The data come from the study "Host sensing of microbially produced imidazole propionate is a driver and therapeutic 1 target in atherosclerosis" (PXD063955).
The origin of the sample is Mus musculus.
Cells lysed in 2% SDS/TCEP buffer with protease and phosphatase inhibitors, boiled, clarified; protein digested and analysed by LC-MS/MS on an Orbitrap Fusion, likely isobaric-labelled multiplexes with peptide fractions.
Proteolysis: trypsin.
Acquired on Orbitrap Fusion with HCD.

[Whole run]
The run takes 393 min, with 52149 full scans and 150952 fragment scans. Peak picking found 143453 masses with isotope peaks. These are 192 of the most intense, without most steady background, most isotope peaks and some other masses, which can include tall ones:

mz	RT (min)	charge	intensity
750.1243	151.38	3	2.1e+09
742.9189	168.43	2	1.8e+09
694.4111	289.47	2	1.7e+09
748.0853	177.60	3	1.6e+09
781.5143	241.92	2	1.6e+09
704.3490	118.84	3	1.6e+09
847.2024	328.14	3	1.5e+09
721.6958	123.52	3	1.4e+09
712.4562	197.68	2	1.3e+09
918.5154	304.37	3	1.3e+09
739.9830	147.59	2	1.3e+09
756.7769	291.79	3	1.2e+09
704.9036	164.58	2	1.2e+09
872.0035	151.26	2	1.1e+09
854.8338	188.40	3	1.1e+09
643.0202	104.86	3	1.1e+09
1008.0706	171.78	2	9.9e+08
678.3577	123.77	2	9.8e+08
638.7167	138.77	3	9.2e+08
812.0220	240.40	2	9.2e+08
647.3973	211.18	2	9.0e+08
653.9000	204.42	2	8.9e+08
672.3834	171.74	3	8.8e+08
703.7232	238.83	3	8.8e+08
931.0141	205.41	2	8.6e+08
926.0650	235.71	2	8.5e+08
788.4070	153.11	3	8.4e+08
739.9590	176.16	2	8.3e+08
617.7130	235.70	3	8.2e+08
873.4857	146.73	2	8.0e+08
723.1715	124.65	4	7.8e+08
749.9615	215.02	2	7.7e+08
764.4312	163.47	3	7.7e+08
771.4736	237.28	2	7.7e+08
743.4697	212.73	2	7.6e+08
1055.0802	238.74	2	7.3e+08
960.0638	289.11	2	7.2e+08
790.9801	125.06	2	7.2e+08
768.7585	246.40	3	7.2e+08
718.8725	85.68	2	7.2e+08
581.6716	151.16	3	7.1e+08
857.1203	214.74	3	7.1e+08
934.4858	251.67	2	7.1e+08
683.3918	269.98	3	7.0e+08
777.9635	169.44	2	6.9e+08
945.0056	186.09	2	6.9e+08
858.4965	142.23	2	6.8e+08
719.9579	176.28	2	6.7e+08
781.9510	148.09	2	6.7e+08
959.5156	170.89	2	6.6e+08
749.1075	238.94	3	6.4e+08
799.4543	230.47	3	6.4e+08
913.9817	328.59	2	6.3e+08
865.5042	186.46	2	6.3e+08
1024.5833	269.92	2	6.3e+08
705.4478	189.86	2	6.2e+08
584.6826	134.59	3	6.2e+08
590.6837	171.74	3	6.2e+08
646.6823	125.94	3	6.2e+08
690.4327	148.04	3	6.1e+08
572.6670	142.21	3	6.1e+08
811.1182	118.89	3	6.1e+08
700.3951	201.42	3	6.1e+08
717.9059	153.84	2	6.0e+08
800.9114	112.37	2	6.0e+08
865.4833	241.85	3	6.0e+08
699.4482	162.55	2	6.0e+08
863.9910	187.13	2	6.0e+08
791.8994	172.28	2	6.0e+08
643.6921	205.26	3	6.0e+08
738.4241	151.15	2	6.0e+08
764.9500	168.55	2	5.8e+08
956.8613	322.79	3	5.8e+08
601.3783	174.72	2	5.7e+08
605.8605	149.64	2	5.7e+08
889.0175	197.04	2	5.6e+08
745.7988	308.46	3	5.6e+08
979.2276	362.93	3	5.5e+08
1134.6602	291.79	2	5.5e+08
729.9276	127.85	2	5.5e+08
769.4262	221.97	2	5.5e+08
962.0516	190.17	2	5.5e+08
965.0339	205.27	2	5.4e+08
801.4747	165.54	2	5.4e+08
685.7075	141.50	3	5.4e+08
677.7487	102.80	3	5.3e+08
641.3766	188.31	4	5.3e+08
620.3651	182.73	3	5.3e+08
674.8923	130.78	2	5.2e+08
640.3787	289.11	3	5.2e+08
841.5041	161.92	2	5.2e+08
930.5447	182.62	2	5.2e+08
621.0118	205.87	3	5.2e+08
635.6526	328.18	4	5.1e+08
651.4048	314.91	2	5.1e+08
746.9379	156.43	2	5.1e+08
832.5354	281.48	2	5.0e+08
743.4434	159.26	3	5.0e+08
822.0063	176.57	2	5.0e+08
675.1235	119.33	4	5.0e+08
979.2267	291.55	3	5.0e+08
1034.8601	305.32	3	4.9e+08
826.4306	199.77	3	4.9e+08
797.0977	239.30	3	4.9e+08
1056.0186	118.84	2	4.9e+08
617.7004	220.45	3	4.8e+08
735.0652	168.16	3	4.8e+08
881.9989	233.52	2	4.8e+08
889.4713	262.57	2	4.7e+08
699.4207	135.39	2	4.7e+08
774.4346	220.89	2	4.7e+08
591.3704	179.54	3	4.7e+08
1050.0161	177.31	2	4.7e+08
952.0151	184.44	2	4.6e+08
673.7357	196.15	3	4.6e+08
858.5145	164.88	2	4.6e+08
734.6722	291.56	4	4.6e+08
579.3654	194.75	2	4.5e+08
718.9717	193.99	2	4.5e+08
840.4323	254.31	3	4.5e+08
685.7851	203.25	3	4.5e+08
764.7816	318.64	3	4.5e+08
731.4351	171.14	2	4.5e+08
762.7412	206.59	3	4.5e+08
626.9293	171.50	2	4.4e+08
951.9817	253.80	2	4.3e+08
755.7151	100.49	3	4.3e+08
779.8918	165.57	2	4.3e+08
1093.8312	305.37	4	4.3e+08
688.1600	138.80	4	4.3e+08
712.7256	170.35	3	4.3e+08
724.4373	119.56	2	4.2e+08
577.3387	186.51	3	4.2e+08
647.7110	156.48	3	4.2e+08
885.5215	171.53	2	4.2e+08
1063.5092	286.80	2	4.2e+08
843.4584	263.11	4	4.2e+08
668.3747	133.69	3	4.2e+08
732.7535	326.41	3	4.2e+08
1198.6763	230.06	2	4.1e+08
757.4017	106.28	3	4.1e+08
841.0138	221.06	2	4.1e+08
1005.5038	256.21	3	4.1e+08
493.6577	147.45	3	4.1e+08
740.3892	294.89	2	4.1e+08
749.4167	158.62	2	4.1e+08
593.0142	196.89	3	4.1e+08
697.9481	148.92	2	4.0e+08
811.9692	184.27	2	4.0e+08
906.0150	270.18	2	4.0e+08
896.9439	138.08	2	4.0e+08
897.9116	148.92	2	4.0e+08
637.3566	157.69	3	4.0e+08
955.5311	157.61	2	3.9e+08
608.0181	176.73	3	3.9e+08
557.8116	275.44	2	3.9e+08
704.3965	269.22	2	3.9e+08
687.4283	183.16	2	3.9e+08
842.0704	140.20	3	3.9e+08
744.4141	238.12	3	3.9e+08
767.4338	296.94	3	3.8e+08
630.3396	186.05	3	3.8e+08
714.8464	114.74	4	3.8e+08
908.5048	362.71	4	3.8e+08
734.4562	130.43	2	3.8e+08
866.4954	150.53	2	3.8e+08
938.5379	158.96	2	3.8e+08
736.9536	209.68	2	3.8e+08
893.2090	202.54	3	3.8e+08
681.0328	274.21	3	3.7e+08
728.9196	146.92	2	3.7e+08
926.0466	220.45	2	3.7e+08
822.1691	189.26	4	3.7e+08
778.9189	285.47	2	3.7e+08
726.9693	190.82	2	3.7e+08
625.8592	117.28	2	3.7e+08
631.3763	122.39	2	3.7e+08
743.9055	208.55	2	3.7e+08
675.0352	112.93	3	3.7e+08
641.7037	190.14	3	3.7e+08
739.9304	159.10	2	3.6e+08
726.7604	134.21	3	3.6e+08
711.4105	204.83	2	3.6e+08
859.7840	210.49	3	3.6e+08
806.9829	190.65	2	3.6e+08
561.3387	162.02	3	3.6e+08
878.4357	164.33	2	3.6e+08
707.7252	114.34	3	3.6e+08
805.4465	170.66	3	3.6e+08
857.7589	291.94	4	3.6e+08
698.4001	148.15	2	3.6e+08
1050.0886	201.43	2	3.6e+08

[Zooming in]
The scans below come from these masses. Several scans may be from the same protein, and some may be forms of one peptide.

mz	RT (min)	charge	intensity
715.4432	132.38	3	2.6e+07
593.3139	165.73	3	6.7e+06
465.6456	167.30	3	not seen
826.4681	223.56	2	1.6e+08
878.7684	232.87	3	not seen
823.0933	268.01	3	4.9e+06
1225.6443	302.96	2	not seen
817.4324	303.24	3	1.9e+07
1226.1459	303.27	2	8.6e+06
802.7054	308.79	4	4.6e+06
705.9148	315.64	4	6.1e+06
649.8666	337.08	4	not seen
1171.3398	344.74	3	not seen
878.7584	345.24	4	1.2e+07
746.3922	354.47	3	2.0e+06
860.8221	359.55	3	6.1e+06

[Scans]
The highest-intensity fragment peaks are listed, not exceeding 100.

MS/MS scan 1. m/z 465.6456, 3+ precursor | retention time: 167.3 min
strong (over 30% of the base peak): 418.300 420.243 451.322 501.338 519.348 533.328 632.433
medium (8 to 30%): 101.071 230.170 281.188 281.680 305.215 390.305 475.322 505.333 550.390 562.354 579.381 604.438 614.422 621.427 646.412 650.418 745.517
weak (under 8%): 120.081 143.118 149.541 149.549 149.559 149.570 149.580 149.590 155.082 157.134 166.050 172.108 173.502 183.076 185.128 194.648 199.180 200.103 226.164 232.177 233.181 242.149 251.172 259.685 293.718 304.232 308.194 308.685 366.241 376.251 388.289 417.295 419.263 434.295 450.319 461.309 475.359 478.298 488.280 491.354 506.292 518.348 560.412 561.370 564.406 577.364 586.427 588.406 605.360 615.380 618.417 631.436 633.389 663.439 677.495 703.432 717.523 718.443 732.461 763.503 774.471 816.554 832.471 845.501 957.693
Best hit: [TMTpro]-LTIIAQK[TMTpro] 0.98
Protein: Stalled ribosome sensor GCN1 (Gcn1, E9PVA8)
Fragment annotation: 519.348 -> b2 | 451.322 -> y1 | 632.433 -> b3 | 501.338 -> b2-H2O | 418.300 -> b1 | 614.422 -> b3-H2O | 650.418 -> y3 | 579.381 -> y2 | 562.354 -> y2-NH3 | 604.438 -> a3 | 305.215 -> whole tag | 745.517 -> b4 | 101.071 -> immonium Q | 390.305 -> a1 | 281.680 -> y2-NH3++ | 491.354 -> a2 | 200.103 -> int(AQ) | 226.164 -> y1++ | 561.370 -> y2-H2O | 157.134 -> int(IA-CO) | 717.523 -> a4 | 816.554 -> b5 | 633.389 -> y3-NH3 | 185.128 -> int(IA) | 172.108 -> int(AQ-CO) | 763.503 -> y4 | 434.295 -> y1-NH3

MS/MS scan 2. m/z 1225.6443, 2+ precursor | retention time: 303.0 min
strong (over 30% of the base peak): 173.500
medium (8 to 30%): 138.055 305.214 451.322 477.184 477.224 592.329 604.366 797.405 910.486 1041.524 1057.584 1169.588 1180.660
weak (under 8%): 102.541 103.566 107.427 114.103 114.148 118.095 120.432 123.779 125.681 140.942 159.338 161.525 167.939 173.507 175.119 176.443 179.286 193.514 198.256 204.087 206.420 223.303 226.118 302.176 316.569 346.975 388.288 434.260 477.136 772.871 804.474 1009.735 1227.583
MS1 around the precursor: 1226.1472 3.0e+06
Best hit: [TMTpro]-EEFSIMQTPAGELFDK[TMTpro] 0.90
Protein: Stalled ribosome sensor GCN1 (Gcn1, E9PVA8)
Fragment annotation: 451.322 -> y1 | 797.405 -> b4 | 1180.660 -> y8 | 305.214 -> whole tag | 1041.524 -> b6 | 910.486 -> b5 | 1169.588 -> b7 | 434.260 -> b1

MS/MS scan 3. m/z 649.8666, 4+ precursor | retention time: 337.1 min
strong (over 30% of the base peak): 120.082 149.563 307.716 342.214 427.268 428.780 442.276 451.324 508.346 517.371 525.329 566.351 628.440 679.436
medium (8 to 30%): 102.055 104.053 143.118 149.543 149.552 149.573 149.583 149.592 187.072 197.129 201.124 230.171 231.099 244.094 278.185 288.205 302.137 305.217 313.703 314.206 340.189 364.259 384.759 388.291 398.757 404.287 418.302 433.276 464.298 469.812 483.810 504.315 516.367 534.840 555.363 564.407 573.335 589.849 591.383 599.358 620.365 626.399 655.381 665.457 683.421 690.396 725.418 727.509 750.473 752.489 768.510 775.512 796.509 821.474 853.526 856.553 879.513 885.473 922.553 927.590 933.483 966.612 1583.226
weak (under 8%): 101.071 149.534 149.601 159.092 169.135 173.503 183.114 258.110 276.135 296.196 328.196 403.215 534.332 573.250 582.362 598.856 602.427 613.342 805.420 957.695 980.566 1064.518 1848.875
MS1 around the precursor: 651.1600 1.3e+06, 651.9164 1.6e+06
Best hit: [TMTpro]-VLPLEALVTDAGEVTEM[Oxidation]GK[TMTpro] 0.99
Protein: Stalled ribosome sensor GCN1 (Gcn1, E9PVA8)
Fragment annotation: 451.324 -> y1 | 517.371 -> b2 | 508.346 -> y2 | 727.509 -> b4 | 856.553 -> b5 | 927.590 -> b6 | 404.287 -> b1 | 885.473 -> y5 | 305.217 -> whole tag | 821.474 -> y5-CH4SO | 104.053 -> immonium M | 340.189 -> int(PLE) | 655.381 -> y3 | 102.055 -> immonium E | 591.383 -> y3-CH4SO | 244.094 -> int(DAG) | 328.196 -> y3++ | 258.110 -> int(AGE) | 296.196 -> y3-CH4SO++
Likely interfering peptide: [TMTpro]-HLAGLGLTEAIDK[TMTpro], charge 3, m/z 649.39; its peaks: 555.363 -> b2 | 566.351 -> y2 | 626.399 -> b3 | 679.436 -> y3 | 683.421 -> b4 | 750.473 -> y4 | 796.509 -> b5 | 853.526 -> b6 | 879.513 -> y5 | 966.612 -> b7 | 980.566 -> y6

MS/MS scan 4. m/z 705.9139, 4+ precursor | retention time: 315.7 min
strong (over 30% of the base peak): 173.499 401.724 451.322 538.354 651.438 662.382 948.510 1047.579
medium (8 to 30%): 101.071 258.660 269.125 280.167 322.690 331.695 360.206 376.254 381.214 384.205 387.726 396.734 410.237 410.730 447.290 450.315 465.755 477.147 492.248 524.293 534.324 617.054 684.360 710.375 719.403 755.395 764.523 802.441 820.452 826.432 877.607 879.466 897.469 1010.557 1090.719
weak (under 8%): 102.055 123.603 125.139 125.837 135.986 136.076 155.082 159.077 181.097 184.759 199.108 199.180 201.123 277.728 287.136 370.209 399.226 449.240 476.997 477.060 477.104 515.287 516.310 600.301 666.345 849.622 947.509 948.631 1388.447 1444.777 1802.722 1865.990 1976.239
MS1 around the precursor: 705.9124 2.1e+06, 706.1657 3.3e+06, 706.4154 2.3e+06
Best hit: [TMTpro]-AASQGTQVPTVTEGVAAALLLSK[TMTpro] 0.99
Protein: Stalled ribosome sensor GCN1 (Gcn1, E9PVA8)
Fragment annotation: 538.354 -> y2 | 451.322 -> y1 | 651.438 -> y3 | 662.382 -> b4 | 1047.579 -> b8 | 948.510 -> b7 | 534.324 -> b3 | 447.290 -> b2 | 820.452 -> b6 | 764.523 -> y4 | 719.403 -> b5 | 376.254 -> b1 | 101.071 -> immonium Q | 877.607 -> y5 | 802.441 -> b6-H2O | 1090.719 -> y8 | 269.125 -> int(ASQ-H2O) | 287.136 -> int(ASQ) | 181.097 -> int(PT-H2O) | 516.310 -> b3-H2O | 399.226 -> int(PTVT) | 199.108 -> int(PT) | 201.123 -> int(TV) | 159.077 -> int(AS) | 102.055 -> immonium E

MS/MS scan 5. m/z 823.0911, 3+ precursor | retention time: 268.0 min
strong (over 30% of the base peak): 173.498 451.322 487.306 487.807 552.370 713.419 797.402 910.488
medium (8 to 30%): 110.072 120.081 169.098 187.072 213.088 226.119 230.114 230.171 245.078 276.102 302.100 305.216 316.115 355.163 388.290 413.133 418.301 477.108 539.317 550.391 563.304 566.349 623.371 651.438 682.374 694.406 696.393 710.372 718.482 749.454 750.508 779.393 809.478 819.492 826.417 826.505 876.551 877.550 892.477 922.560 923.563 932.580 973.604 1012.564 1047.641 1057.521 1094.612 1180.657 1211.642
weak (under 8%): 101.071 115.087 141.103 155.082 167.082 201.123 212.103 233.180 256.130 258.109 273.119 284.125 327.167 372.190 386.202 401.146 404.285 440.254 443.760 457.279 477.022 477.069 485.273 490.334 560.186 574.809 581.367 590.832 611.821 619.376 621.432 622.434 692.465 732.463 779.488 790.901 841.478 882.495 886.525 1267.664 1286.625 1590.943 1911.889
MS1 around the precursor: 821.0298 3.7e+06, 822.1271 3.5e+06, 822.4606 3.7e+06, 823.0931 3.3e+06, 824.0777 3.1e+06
Best hit: [TMTpro]-EEFSIM[Oxidation]QTPAGELFDK[TMTpro] isolated at M+1 0.90
Protein: Stalled ribosome sensor GCN1 (Gcn1, E9PVA8)
Fragment annotation: 451.322 -> y1 | 797.402 -> b4 | 910.488 -> b5 | 713.419 -> y3 | 1180.657 -> y8 | 566.349 -> y2 | 696.393 -> y3-NH3 | 305.216 -> whole tag | 779.393 -> b4-H2O | 710.372 -> b3 | 355.163 -> int(PAGE) | 809.478 -> y4-NH3 | 826.505 -> y4 | 120.081 -> immonium F | 226.119 -> int(PAG) | 1012.564 -> y6 | 1057.521 -> b6 | 892.477 -> b5-H2O | 563.304 -> b2 | 682.374 -> a3 | 327.167 -> int(QTP) | 882.495 -> a5 | 1286.625 -> b8 | 258.109 -> int(AGE) | 590.832 -> y8++ | 101.071 -> immonium Q

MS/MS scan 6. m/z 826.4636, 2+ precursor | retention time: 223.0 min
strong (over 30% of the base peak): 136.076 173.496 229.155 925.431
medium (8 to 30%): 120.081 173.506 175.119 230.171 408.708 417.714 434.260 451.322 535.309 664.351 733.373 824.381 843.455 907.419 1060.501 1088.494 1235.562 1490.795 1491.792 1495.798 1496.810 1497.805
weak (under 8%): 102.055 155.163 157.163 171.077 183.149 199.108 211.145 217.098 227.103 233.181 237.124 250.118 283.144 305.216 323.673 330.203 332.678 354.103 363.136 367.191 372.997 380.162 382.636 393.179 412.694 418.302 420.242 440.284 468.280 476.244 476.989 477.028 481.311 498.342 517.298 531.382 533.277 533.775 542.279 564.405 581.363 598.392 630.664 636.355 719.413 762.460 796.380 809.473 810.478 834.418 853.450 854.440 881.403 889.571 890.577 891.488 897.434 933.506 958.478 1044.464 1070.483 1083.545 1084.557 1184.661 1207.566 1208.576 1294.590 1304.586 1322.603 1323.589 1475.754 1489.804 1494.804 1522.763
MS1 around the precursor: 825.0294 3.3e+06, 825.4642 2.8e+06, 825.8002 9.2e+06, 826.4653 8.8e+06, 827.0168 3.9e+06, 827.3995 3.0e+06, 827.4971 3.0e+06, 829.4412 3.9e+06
Best hit: [TMTpro]-YLLDNC[Carbamidomethyl]APLLR 0.90
Protein: Stalled ribosome sensor GCN1 (Gcn1, E9PVA8)
Fragment annotation: 136.076 -> immonium Y | 843.455 -> y7 | 175.119 -> y1 | 305.216 -> whole tag | 468.280 -> b1 | 481.311 -> y4-NH3 | 958.478 -> y8 | 581.363 -> b2 | 440.284 -> a1 | 809.473 -> b4 | 1184.661 -> y10 | 498.342 -> y4 | 1083.545 -> b6

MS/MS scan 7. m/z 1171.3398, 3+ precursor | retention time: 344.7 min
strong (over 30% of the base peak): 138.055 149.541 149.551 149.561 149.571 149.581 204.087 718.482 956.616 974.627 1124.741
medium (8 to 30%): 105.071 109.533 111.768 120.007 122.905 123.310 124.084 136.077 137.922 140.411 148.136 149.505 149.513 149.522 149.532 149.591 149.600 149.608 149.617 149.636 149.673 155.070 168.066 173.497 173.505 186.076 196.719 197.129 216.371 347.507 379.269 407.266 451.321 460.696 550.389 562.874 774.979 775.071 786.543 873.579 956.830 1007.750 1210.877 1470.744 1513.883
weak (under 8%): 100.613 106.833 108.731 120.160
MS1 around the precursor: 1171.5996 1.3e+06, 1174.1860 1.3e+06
Best hit: [TMTpro]-LIAALSTPSQQVQESVASC[Carbamidomethyl]LPPLVPAVK[TMTpro] 0.90
Protein: Stalled ribosome sensor GCN1 (Gcn1, E9PVA8)
Fragment annotation: 718.482 -> y4 | 1124.741 -> y8 | 956.616 -> b7-H2O | 974.627 -> b7 | 451.321 -> y1 | 786.543 -> b5 | 562.874 -> y8++ | 407.266 -> int(PPLV) | 550.389 -> y2 | 1513.883 -> b12 | 873.579 -> b6

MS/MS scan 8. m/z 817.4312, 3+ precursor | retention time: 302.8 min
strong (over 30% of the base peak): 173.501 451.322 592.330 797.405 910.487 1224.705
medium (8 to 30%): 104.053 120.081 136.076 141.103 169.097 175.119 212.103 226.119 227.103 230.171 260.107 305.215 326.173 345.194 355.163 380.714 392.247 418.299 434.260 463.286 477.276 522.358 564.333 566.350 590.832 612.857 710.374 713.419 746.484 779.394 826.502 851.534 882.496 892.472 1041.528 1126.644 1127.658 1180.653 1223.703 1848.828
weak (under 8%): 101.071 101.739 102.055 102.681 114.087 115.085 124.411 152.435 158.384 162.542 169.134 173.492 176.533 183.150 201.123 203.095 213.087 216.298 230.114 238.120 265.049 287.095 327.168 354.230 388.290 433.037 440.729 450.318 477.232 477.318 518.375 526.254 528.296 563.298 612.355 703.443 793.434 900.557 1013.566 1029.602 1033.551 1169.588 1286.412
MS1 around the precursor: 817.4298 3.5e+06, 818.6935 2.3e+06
Same neutral mass as scan 2, at another charge and at about the same time. Recurring here: that scan's b1, b4, b5, b6, b7, y1 and y8.
Best hit: [TMTpro]-EEFSIMQTPAGELFDK[TMTpro] 0.99
Protein: Stalled ribosome sensor GCN1 (Gcn1, E9PVA8)
Fragment annotation: 451.322 -> y1 | 910.487 -> b5 | 797.405 -> b4 | 713.419 -> y3 | 566.350 -> y2 | 120.081 -> immonium F | 355.163 -> int(PAGE) | 826.502 -> y4 | 1041.528 -> b6 | 779.394 -> b4-H2O | 892.472 -> b5-H2O | 710.374 -> b3 | 305.215 -> whole tag | 590.832 -> y8++ | 1180.653 -> y8 | 104.053 -> immonium M | 226.119 -> int(PAG) | 434.260 -> b1 | 882.496 -> a5 | 1169.588 -> b7 | 563.298 -> b2 | 327.168 -> int(QTP) | 101.071 -> immonium Q | 102.055 -> immonium E

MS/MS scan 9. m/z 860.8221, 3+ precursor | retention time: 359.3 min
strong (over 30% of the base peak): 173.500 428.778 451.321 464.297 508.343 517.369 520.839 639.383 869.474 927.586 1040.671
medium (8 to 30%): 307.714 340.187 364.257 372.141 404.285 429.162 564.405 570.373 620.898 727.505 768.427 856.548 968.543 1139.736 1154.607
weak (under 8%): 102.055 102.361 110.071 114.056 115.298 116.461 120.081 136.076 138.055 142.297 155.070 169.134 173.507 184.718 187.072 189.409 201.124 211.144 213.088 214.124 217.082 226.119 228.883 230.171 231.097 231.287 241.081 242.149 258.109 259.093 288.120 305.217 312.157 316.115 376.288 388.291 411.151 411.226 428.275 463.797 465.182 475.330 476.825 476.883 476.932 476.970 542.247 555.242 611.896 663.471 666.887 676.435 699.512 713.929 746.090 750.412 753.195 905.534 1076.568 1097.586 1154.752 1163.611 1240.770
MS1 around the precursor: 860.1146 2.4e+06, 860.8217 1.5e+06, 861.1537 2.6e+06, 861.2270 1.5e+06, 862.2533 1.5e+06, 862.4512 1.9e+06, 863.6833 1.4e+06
Relative to scan 3, this peptide measures about 15.99 Da lighter. The peaks in common include scan 3's b1, b2, b4, b5, b6, y1 and y2. Moved by the same mass: scan 3's y3 to 639.383, y5 to 869.474.
Best hit: [TMTpro]-VLPLEALVTDAGEVTEMGK[TMTpro] 0.99
Protein: Stalled ribosome sensor GCN1 (Gcn1, E9PVA8)
Fragment annotation: 927.586 -> b6 | 517.369 -> b2 | 508.343 -> y2 | 639.383 -> y3 | 869.474 -> y5 | 451.321 -> y1 | 1040.671 -> b7 | 856.548 -> b5 | 727.505 -> b4 | 404.285 -> b1 | 340.187 -> int(PLE) | 1139.736 -> b8 | 768.427 -> y4 | 968.543 -> y6 | 1154.607 -> y8 | 102.055 -> immonium E | 305.217 -> whole tag | 258.109 -> int(AGE) | 1097.586 -> y7 | 411.226 -> int(PLEA) | 217.082 -> int(TD) | 187.072 -> int(DA) | 201.124 -> int(VT) | 699.512 -> a4 | 750.412 -> y4-H2O | 213.088 -> int(TE-H2O) | 376.288 -> a1 | 288.120 -> int(TDA) | 211.144 -> int(LP) | 231.097 -> int(TE)

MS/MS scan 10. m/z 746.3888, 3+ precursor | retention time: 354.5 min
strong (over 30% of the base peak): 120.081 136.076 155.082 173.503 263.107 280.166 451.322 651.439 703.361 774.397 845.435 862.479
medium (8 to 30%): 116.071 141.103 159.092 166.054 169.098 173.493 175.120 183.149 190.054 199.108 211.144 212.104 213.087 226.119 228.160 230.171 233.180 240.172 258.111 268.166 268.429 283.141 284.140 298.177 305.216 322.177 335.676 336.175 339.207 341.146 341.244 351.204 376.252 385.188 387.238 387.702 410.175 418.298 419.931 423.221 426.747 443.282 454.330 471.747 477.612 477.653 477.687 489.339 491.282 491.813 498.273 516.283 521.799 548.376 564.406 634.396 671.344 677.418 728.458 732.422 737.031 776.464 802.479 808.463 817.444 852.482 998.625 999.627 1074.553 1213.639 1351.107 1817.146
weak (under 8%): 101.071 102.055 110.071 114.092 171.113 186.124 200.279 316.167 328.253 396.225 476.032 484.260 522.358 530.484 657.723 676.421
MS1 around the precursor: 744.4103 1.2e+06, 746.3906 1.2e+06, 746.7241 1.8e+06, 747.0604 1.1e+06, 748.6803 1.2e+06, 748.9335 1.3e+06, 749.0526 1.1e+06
Best hit: [TMTpro]-GEPDAAPLSAPAFSLVFPM[Oxidation] 0.90
Protein: Stalled ribosome sensor GCN1 (Gcn1, E9PVA8)
Fragment annotation: 845.435 -> b6 | 263.107 -> y2 | 120.081 -> immonium F | 703.361 -> b4 | 774.397 -> b5 | 280.166 -> int(PLS-H2O) | 491.282 -> b2 | 305.216 -> whole tag | 166.054 -> y1 | 410.175 -> y3 | 516.283 -> int(PAFSL) | 817.444 -> a6 | 298.177 -> int(PLS) | 199.108 -> y2-CH4SO | 1213.639 -> b10 | 258.111 -> int(DAA) | 316.167 -> int(PAF) | 102.055 -> immonium E

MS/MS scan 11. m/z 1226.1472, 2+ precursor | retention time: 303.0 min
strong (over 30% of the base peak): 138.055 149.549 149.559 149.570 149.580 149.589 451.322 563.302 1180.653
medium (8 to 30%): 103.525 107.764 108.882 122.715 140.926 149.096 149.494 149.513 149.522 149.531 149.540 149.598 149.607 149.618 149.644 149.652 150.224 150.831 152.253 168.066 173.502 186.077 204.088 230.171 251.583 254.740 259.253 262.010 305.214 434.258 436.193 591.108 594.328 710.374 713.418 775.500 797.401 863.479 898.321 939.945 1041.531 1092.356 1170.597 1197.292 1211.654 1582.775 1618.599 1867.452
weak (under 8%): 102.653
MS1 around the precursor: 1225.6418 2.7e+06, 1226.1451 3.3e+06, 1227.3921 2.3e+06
Best hit: [TMTpro]-EEFSIMQTPAGELFDK[TMTpro] isolated at M+1 0.99
Protein: Stalled ribosome sensor GCN1 (Gcn1, E9PVA8)
Fragment annotation: 451.322 -> y1 | 1180.653 -> y8 | 563.302 -> b2 | 797.401 -> b4 | 710.374 -> b3 | 305.214 -> whole tag | 1041.531 -> b6 | 713.418 -> y3 | 434.258 -> b1

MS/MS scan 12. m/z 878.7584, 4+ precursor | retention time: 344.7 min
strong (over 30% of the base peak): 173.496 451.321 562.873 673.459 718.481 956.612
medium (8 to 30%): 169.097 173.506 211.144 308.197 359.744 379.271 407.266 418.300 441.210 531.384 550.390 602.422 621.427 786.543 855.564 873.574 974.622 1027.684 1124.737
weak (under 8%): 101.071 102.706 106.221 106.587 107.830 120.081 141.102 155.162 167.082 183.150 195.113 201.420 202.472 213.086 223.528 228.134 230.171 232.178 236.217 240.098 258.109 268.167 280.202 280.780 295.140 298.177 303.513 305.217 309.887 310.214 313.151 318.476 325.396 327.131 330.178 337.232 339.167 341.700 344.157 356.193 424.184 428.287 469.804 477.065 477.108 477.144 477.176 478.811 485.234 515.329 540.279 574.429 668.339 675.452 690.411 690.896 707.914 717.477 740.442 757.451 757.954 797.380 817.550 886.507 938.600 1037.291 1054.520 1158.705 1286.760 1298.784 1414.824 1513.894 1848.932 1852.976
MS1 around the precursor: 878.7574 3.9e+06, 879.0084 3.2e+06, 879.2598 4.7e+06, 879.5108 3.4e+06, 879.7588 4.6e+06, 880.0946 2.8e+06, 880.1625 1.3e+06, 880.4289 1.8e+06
Same neutral mass as scan 7, in a different charge state and at about the same time. Recurring here: that scan's b6, b7, b12, y1, y2, y4, y8 and y8++.
Best hit: [TMTpro]-LIAALSTPSQQVQESVASC[Carbamidomethyl]LPPLVPAVK[TMTpro] 0.99
Protein: Stalled ribosome sensor GCN1 (Gcn1, E9PVA8)
Fragment annotation: 718.481 -> y4 | 562.873 -> y8++ | 451.321 -> y1 | 673.459 -> b4 | 956.612 -> b7-H2O | 786.543 -> b5 | 407.266 -> int(PPLV) | 1124.737 -> y8 | 974.622 -> b7 | 602.422 -> b3 | 308.197 -> int(LPP) | 359.744 -> y4++ | 873.574 -> b6 | 550.390 -> y2 | 531.384 -> b2 | 441.210 -> int(PSQQ) | 855.564 -> b6-H2O | 418.300 -> b1 | 621.427 -> y3 | 211.144 -> int(LP) | 169.097 -> int(PA) | 1027.684 -> y7 | 817.550 -> y5 | 141.102 -> int(PA-CO) | 540.279 -> int(PSQQV) | 313.151 -> int(PSQ) | 258.109 -> int(QE) | 183.150 -> int(LP-CO) | 305.217 -> whole tag | 1513.894 -> b12 | 228.134 -> int(QV) | 668.339 -> int(PSQQVQ) | 356.193 -> int(QQV) | 195.113 -> int(PP) | 310.214 -> int(PLV) | 1414.824 -> b11 | 1286.760 -> b10 | 240.098 -> int(QE-H2O) | 295.140 -> int(PSQ-H2O) | 1158.705 -> b9 | 268.167 -> int(VPA) | 101.071 -> immonium Q | 344.157 -> int(SQQ) | 485.234 -> int(QVQE) | 574.429 -> a3

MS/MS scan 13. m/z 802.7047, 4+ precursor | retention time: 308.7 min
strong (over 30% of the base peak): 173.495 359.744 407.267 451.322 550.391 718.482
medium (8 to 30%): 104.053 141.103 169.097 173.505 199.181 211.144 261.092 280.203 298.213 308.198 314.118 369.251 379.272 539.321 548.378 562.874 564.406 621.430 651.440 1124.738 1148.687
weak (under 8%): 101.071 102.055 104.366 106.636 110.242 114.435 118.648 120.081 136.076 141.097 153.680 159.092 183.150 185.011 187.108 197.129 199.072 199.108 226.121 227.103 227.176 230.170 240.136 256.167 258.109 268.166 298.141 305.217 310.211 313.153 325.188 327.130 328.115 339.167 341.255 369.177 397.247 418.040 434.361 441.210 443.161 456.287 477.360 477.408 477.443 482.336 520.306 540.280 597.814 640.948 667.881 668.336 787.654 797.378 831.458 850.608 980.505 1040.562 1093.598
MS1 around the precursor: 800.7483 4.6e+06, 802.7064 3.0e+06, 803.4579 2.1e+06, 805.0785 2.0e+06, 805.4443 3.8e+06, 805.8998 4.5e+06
Compared with scan 7, this peptide measures about 304.21 Da lighter. The peaks in common include that scan's y1, y2, y4, y8 and y8++. Shifted by that mass: scan 7's b5 to 482.336.
Best hit: LIAALSTPSQQVQESVASC[Carbamidomethyl]LPPLVPAVK[TMTpro] 0.90
Protein: Stalled ribosome sensor GCN1 (Gcn1, E9PVA8)
Fragment annotation: 718.482 -> y4 | 451.322 -> y1 | 359.744 -> y4++ | 550.391 -> y2 | 407.267 -> int(PPLV) | 308.198 -> int(LPP) | 621.430 -> y3 | 562.874 -> y8++ | 169.097 -> int(PA) | 369.251 -> b4 | 199.181 -> a2 | 298.213 -> b3 | 141.103 -> int(PA-CO) | 211.144 -> int(LP) | 280.203 -> b3-H2O | 1124.738 -> y8 | 256.167 -> int(IAA) | 227.176 -> b2 | 441.210 -> int(PSQQ) | 313.153 -> int(PSQ) | 197.129 -> int(VP) | 183.150 -> int(LP-CO) | 1093.598 -> b11-NH3 | 540.280 -> int(PSQQV) | 668.336 -> int(PSQQVQ) | 482.336 -> b5 | 199.108 -> int(TP) | 341.255 -> a4 | 102.055 -> immonium E | 268.166 -> int(VPA) | 187.108 -> int(SV) | 258.109 -> int(QE) | 305.217 -> whole tag | 310.211 -> int(PLV) | 101.071 -> immonium Q

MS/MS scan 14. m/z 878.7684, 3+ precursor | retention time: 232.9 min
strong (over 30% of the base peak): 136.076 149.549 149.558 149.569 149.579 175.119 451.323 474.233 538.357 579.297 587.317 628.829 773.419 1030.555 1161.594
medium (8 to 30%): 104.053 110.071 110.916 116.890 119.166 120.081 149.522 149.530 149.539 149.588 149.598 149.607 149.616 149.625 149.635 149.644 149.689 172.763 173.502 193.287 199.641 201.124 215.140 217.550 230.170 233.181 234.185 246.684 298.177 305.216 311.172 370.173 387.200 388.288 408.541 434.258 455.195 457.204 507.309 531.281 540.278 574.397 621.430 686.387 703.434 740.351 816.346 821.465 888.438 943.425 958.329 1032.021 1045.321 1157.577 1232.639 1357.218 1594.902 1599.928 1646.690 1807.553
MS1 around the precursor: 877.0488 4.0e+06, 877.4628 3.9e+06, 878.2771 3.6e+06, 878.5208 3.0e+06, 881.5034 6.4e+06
Best hit: ITTQSPLNQSSMNAMGSLSVLSPDR 0.99
Protein: Stalled ribosome sensor GCN1 (Gcn1, E9PVA8)
Fragment annotation: 1030.555 -> y10 | 773.419 -> y7 | 1161.594 -> y11 | 175.119 -> y1 | 587.317 -> y5 | 474.233 -> y4 | 387.200 -> y3 | 298.177 -> b3-H2O | 1157.577 -> b11 | 1232.639 -> y12 | 370.173 -> y3-NH3 | 531.281 -> b5 | 215.140 -> b2 | 104.053 -> immonium M | 686.387 -> y6 | 457.204 -> y4-NH3 | 540.278 -> int(PLNQS)

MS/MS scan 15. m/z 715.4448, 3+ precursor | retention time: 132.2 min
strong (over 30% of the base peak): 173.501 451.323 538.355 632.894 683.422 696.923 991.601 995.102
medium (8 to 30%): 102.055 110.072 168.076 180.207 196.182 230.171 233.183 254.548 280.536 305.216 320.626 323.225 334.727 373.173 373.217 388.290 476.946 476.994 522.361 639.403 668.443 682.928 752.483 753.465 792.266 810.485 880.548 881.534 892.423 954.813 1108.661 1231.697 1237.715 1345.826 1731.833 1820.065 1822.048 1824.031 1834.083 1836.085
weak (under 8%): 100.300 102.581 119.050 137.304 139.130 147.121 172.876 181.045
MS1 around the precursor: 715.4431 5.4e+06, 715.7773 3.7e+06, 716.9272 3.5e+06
Best hit: [TMTpro]-GIK[TMTpro]EEVQLTSK[TMTpro] 0.99
Protein: Stalled ribosome sensor GCN1 (Gcn1, E9PVA8)
Fragment annotation: 451.323 -> y1 | 696.923 -> b7++ | 538.355 -> y2 | 632.894 -> b6++ | 639.403 -> y3 | 1108.661 -> y7 | 305.216 -> whole tag | 752.483 -> y4 | 753.465 -> b8++ | 880.548 -> y5 | 102.055 -> immonium E

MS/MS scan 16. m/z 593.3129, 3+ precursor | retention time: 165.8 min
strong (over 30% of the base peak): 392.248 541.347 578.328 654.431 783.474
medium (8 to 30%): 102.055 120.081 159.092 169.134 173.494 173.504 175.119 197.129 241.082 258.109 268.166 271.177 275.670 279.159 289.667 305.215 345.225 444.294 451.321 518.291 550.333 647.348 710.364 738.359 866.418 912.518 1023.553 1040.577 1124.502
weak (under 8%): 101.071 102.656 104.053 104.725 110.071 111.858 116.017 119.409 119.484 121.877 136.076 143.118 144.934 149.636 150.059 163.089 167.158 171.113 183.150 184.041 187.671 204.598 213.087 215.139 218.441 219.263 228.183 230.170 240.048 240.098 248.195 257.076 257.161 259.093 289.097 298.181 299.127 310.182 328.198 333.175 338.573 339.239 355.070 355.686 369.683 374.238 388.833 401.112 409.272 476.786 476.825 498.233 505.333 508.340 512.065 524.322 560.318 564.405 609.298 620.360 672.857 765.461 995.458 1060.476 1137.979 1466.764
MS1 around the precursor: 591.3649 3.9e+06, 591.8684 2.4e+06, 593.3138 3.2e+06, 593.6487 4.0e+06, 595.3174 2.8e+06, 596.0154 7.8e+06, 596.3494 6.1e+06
Best hit: [TMTpro]-SWC[Carbamidomethyl]QEELPVAVR 0.99
Protein: Stalled ribosome sensor GCN1 (Gcn1, E9PVA8)
Fragment annotation: 541.347 -> y5 | 392.248 -> b1 | 783.474 -> y7 | 578.328 -> b2 | 654.431 -> y6 | 912.518 -> y8 | 738.359 -> b3 | 175.119 -> y1 | 169.134 -> int(PV-CO) | 345.225 -> y3 | 1124.502 -> b6 | 241.082 -> int(EE-H2O) | 271.177 -> y5++ | 444.294 -> y4 | 268.166 -> int(PVA) | 866.418 -> b4 | 710.364 -> a3 | 550.333 -> a2 | 159.092 -> immonium W | 197.129 -> int(PV) | 305.215 -> whole tag | 1040.577 -> y9 | 102.055 -> immonium E | 1023.553 -> y9-NH3 | 258.109 -> int(QE) | 995.458 -> b5 | 101.071 -> immonium Q | 328.198 -> y3-NH3 | 289.097 -> int(C[Carbamidomethyl]Q) | 765.461 -> y7-H2O | 524.322 -> y5-NH3 | 240.098 -> int(QE-H2O) | 257.161 -> y2-NH3 | 259.093 -> int(EE) | 143.118 -> int(VA-CO) | 560.318 -> b2-H2O | 171.113 -> int(VA)

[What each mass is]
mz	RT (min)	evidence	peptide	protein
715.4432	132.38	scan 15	[TMTpro]-GIK[TMTpro]EEVQLTSK[TMTpro]	Gcn1
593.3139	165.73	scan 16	[TMTpro]-SWC[Carbamidomethyl]QEELPVAVR	Gcn1
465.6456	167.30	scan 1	[TMTpro]-LTIIAQK[TMTpro]	Gcn1
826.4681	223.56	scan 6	[TMTpro]-YLLDNC[Carbamidomethyl]APLLR	Gcn1
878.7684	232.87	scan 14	ITTQSPLNQSSMNAMGSLSVLSPDR	Gcn1
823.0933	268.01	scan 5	[TMTpro]-EEFSIM[Oxidation]QTPAGELFDK[TMTpro] isolated at M+1	Gcn1
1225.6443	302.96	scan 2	[TMTpro]-EEFSIMQTPAGELFDK[TMTpro]	Gcn1
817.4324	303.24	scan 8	[TMTpro]-EEFSIMQTPAGELFDK[TMTpro]	Gcn1
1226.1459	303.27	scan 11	[TMTpro]-EEFSIMQTPAGELFDK[TMTpro] isolated at M+1	Gcn1
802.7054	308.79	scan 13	LIAALSTPSQQVQESVASC[Carbamidomethyl]LPPLVPAVK[TMTpro]	Gcn1
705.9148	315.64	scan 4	[TMTpro]-AASQGTQVPTVTEGVAAALLLSK[TMTpro]	Gcn1
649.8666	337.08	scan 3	[TMTpro]-VLPLEALVTDAGEVTEM[Oxidation]GK[TMTpro]	Gcn1
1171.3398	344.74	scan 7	[TMTpro]-LIAALSTPSQQVQESVASC[Carbamidomethyl]LPPLVPAVK[TMTpro]	Gcn1
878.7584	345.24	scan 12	[TMTpro]-LIAALSTPSQQVQESVASC[Carbamidomethyl]LPPLVPAVK[TMTpro]	Gcn1
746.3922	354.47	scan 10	[TMTpro]-GEPDAAPLSAPAFSLVFPM[Oxidation]	Gcn1
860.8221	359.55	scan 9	[TMTpro]-VLPLEALVTDAGEVTEMGK[TMTpro]	Gcn1

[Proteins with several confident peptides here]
- Scans 1, 2, 3, 4, 5, 6, 7, 8, 9, 10, 11, 12, 13, 14, 15 and 16: 10 peptides of Stalled ribosome sensor GCN1 (Gcn1, E9PVA8). These scans cover residues 241-251, 353-359, 476-498, 617-635, 713-737, 761-776, 819-829, 937-948, 966-984 and 1344-1371 of its 2671 residues.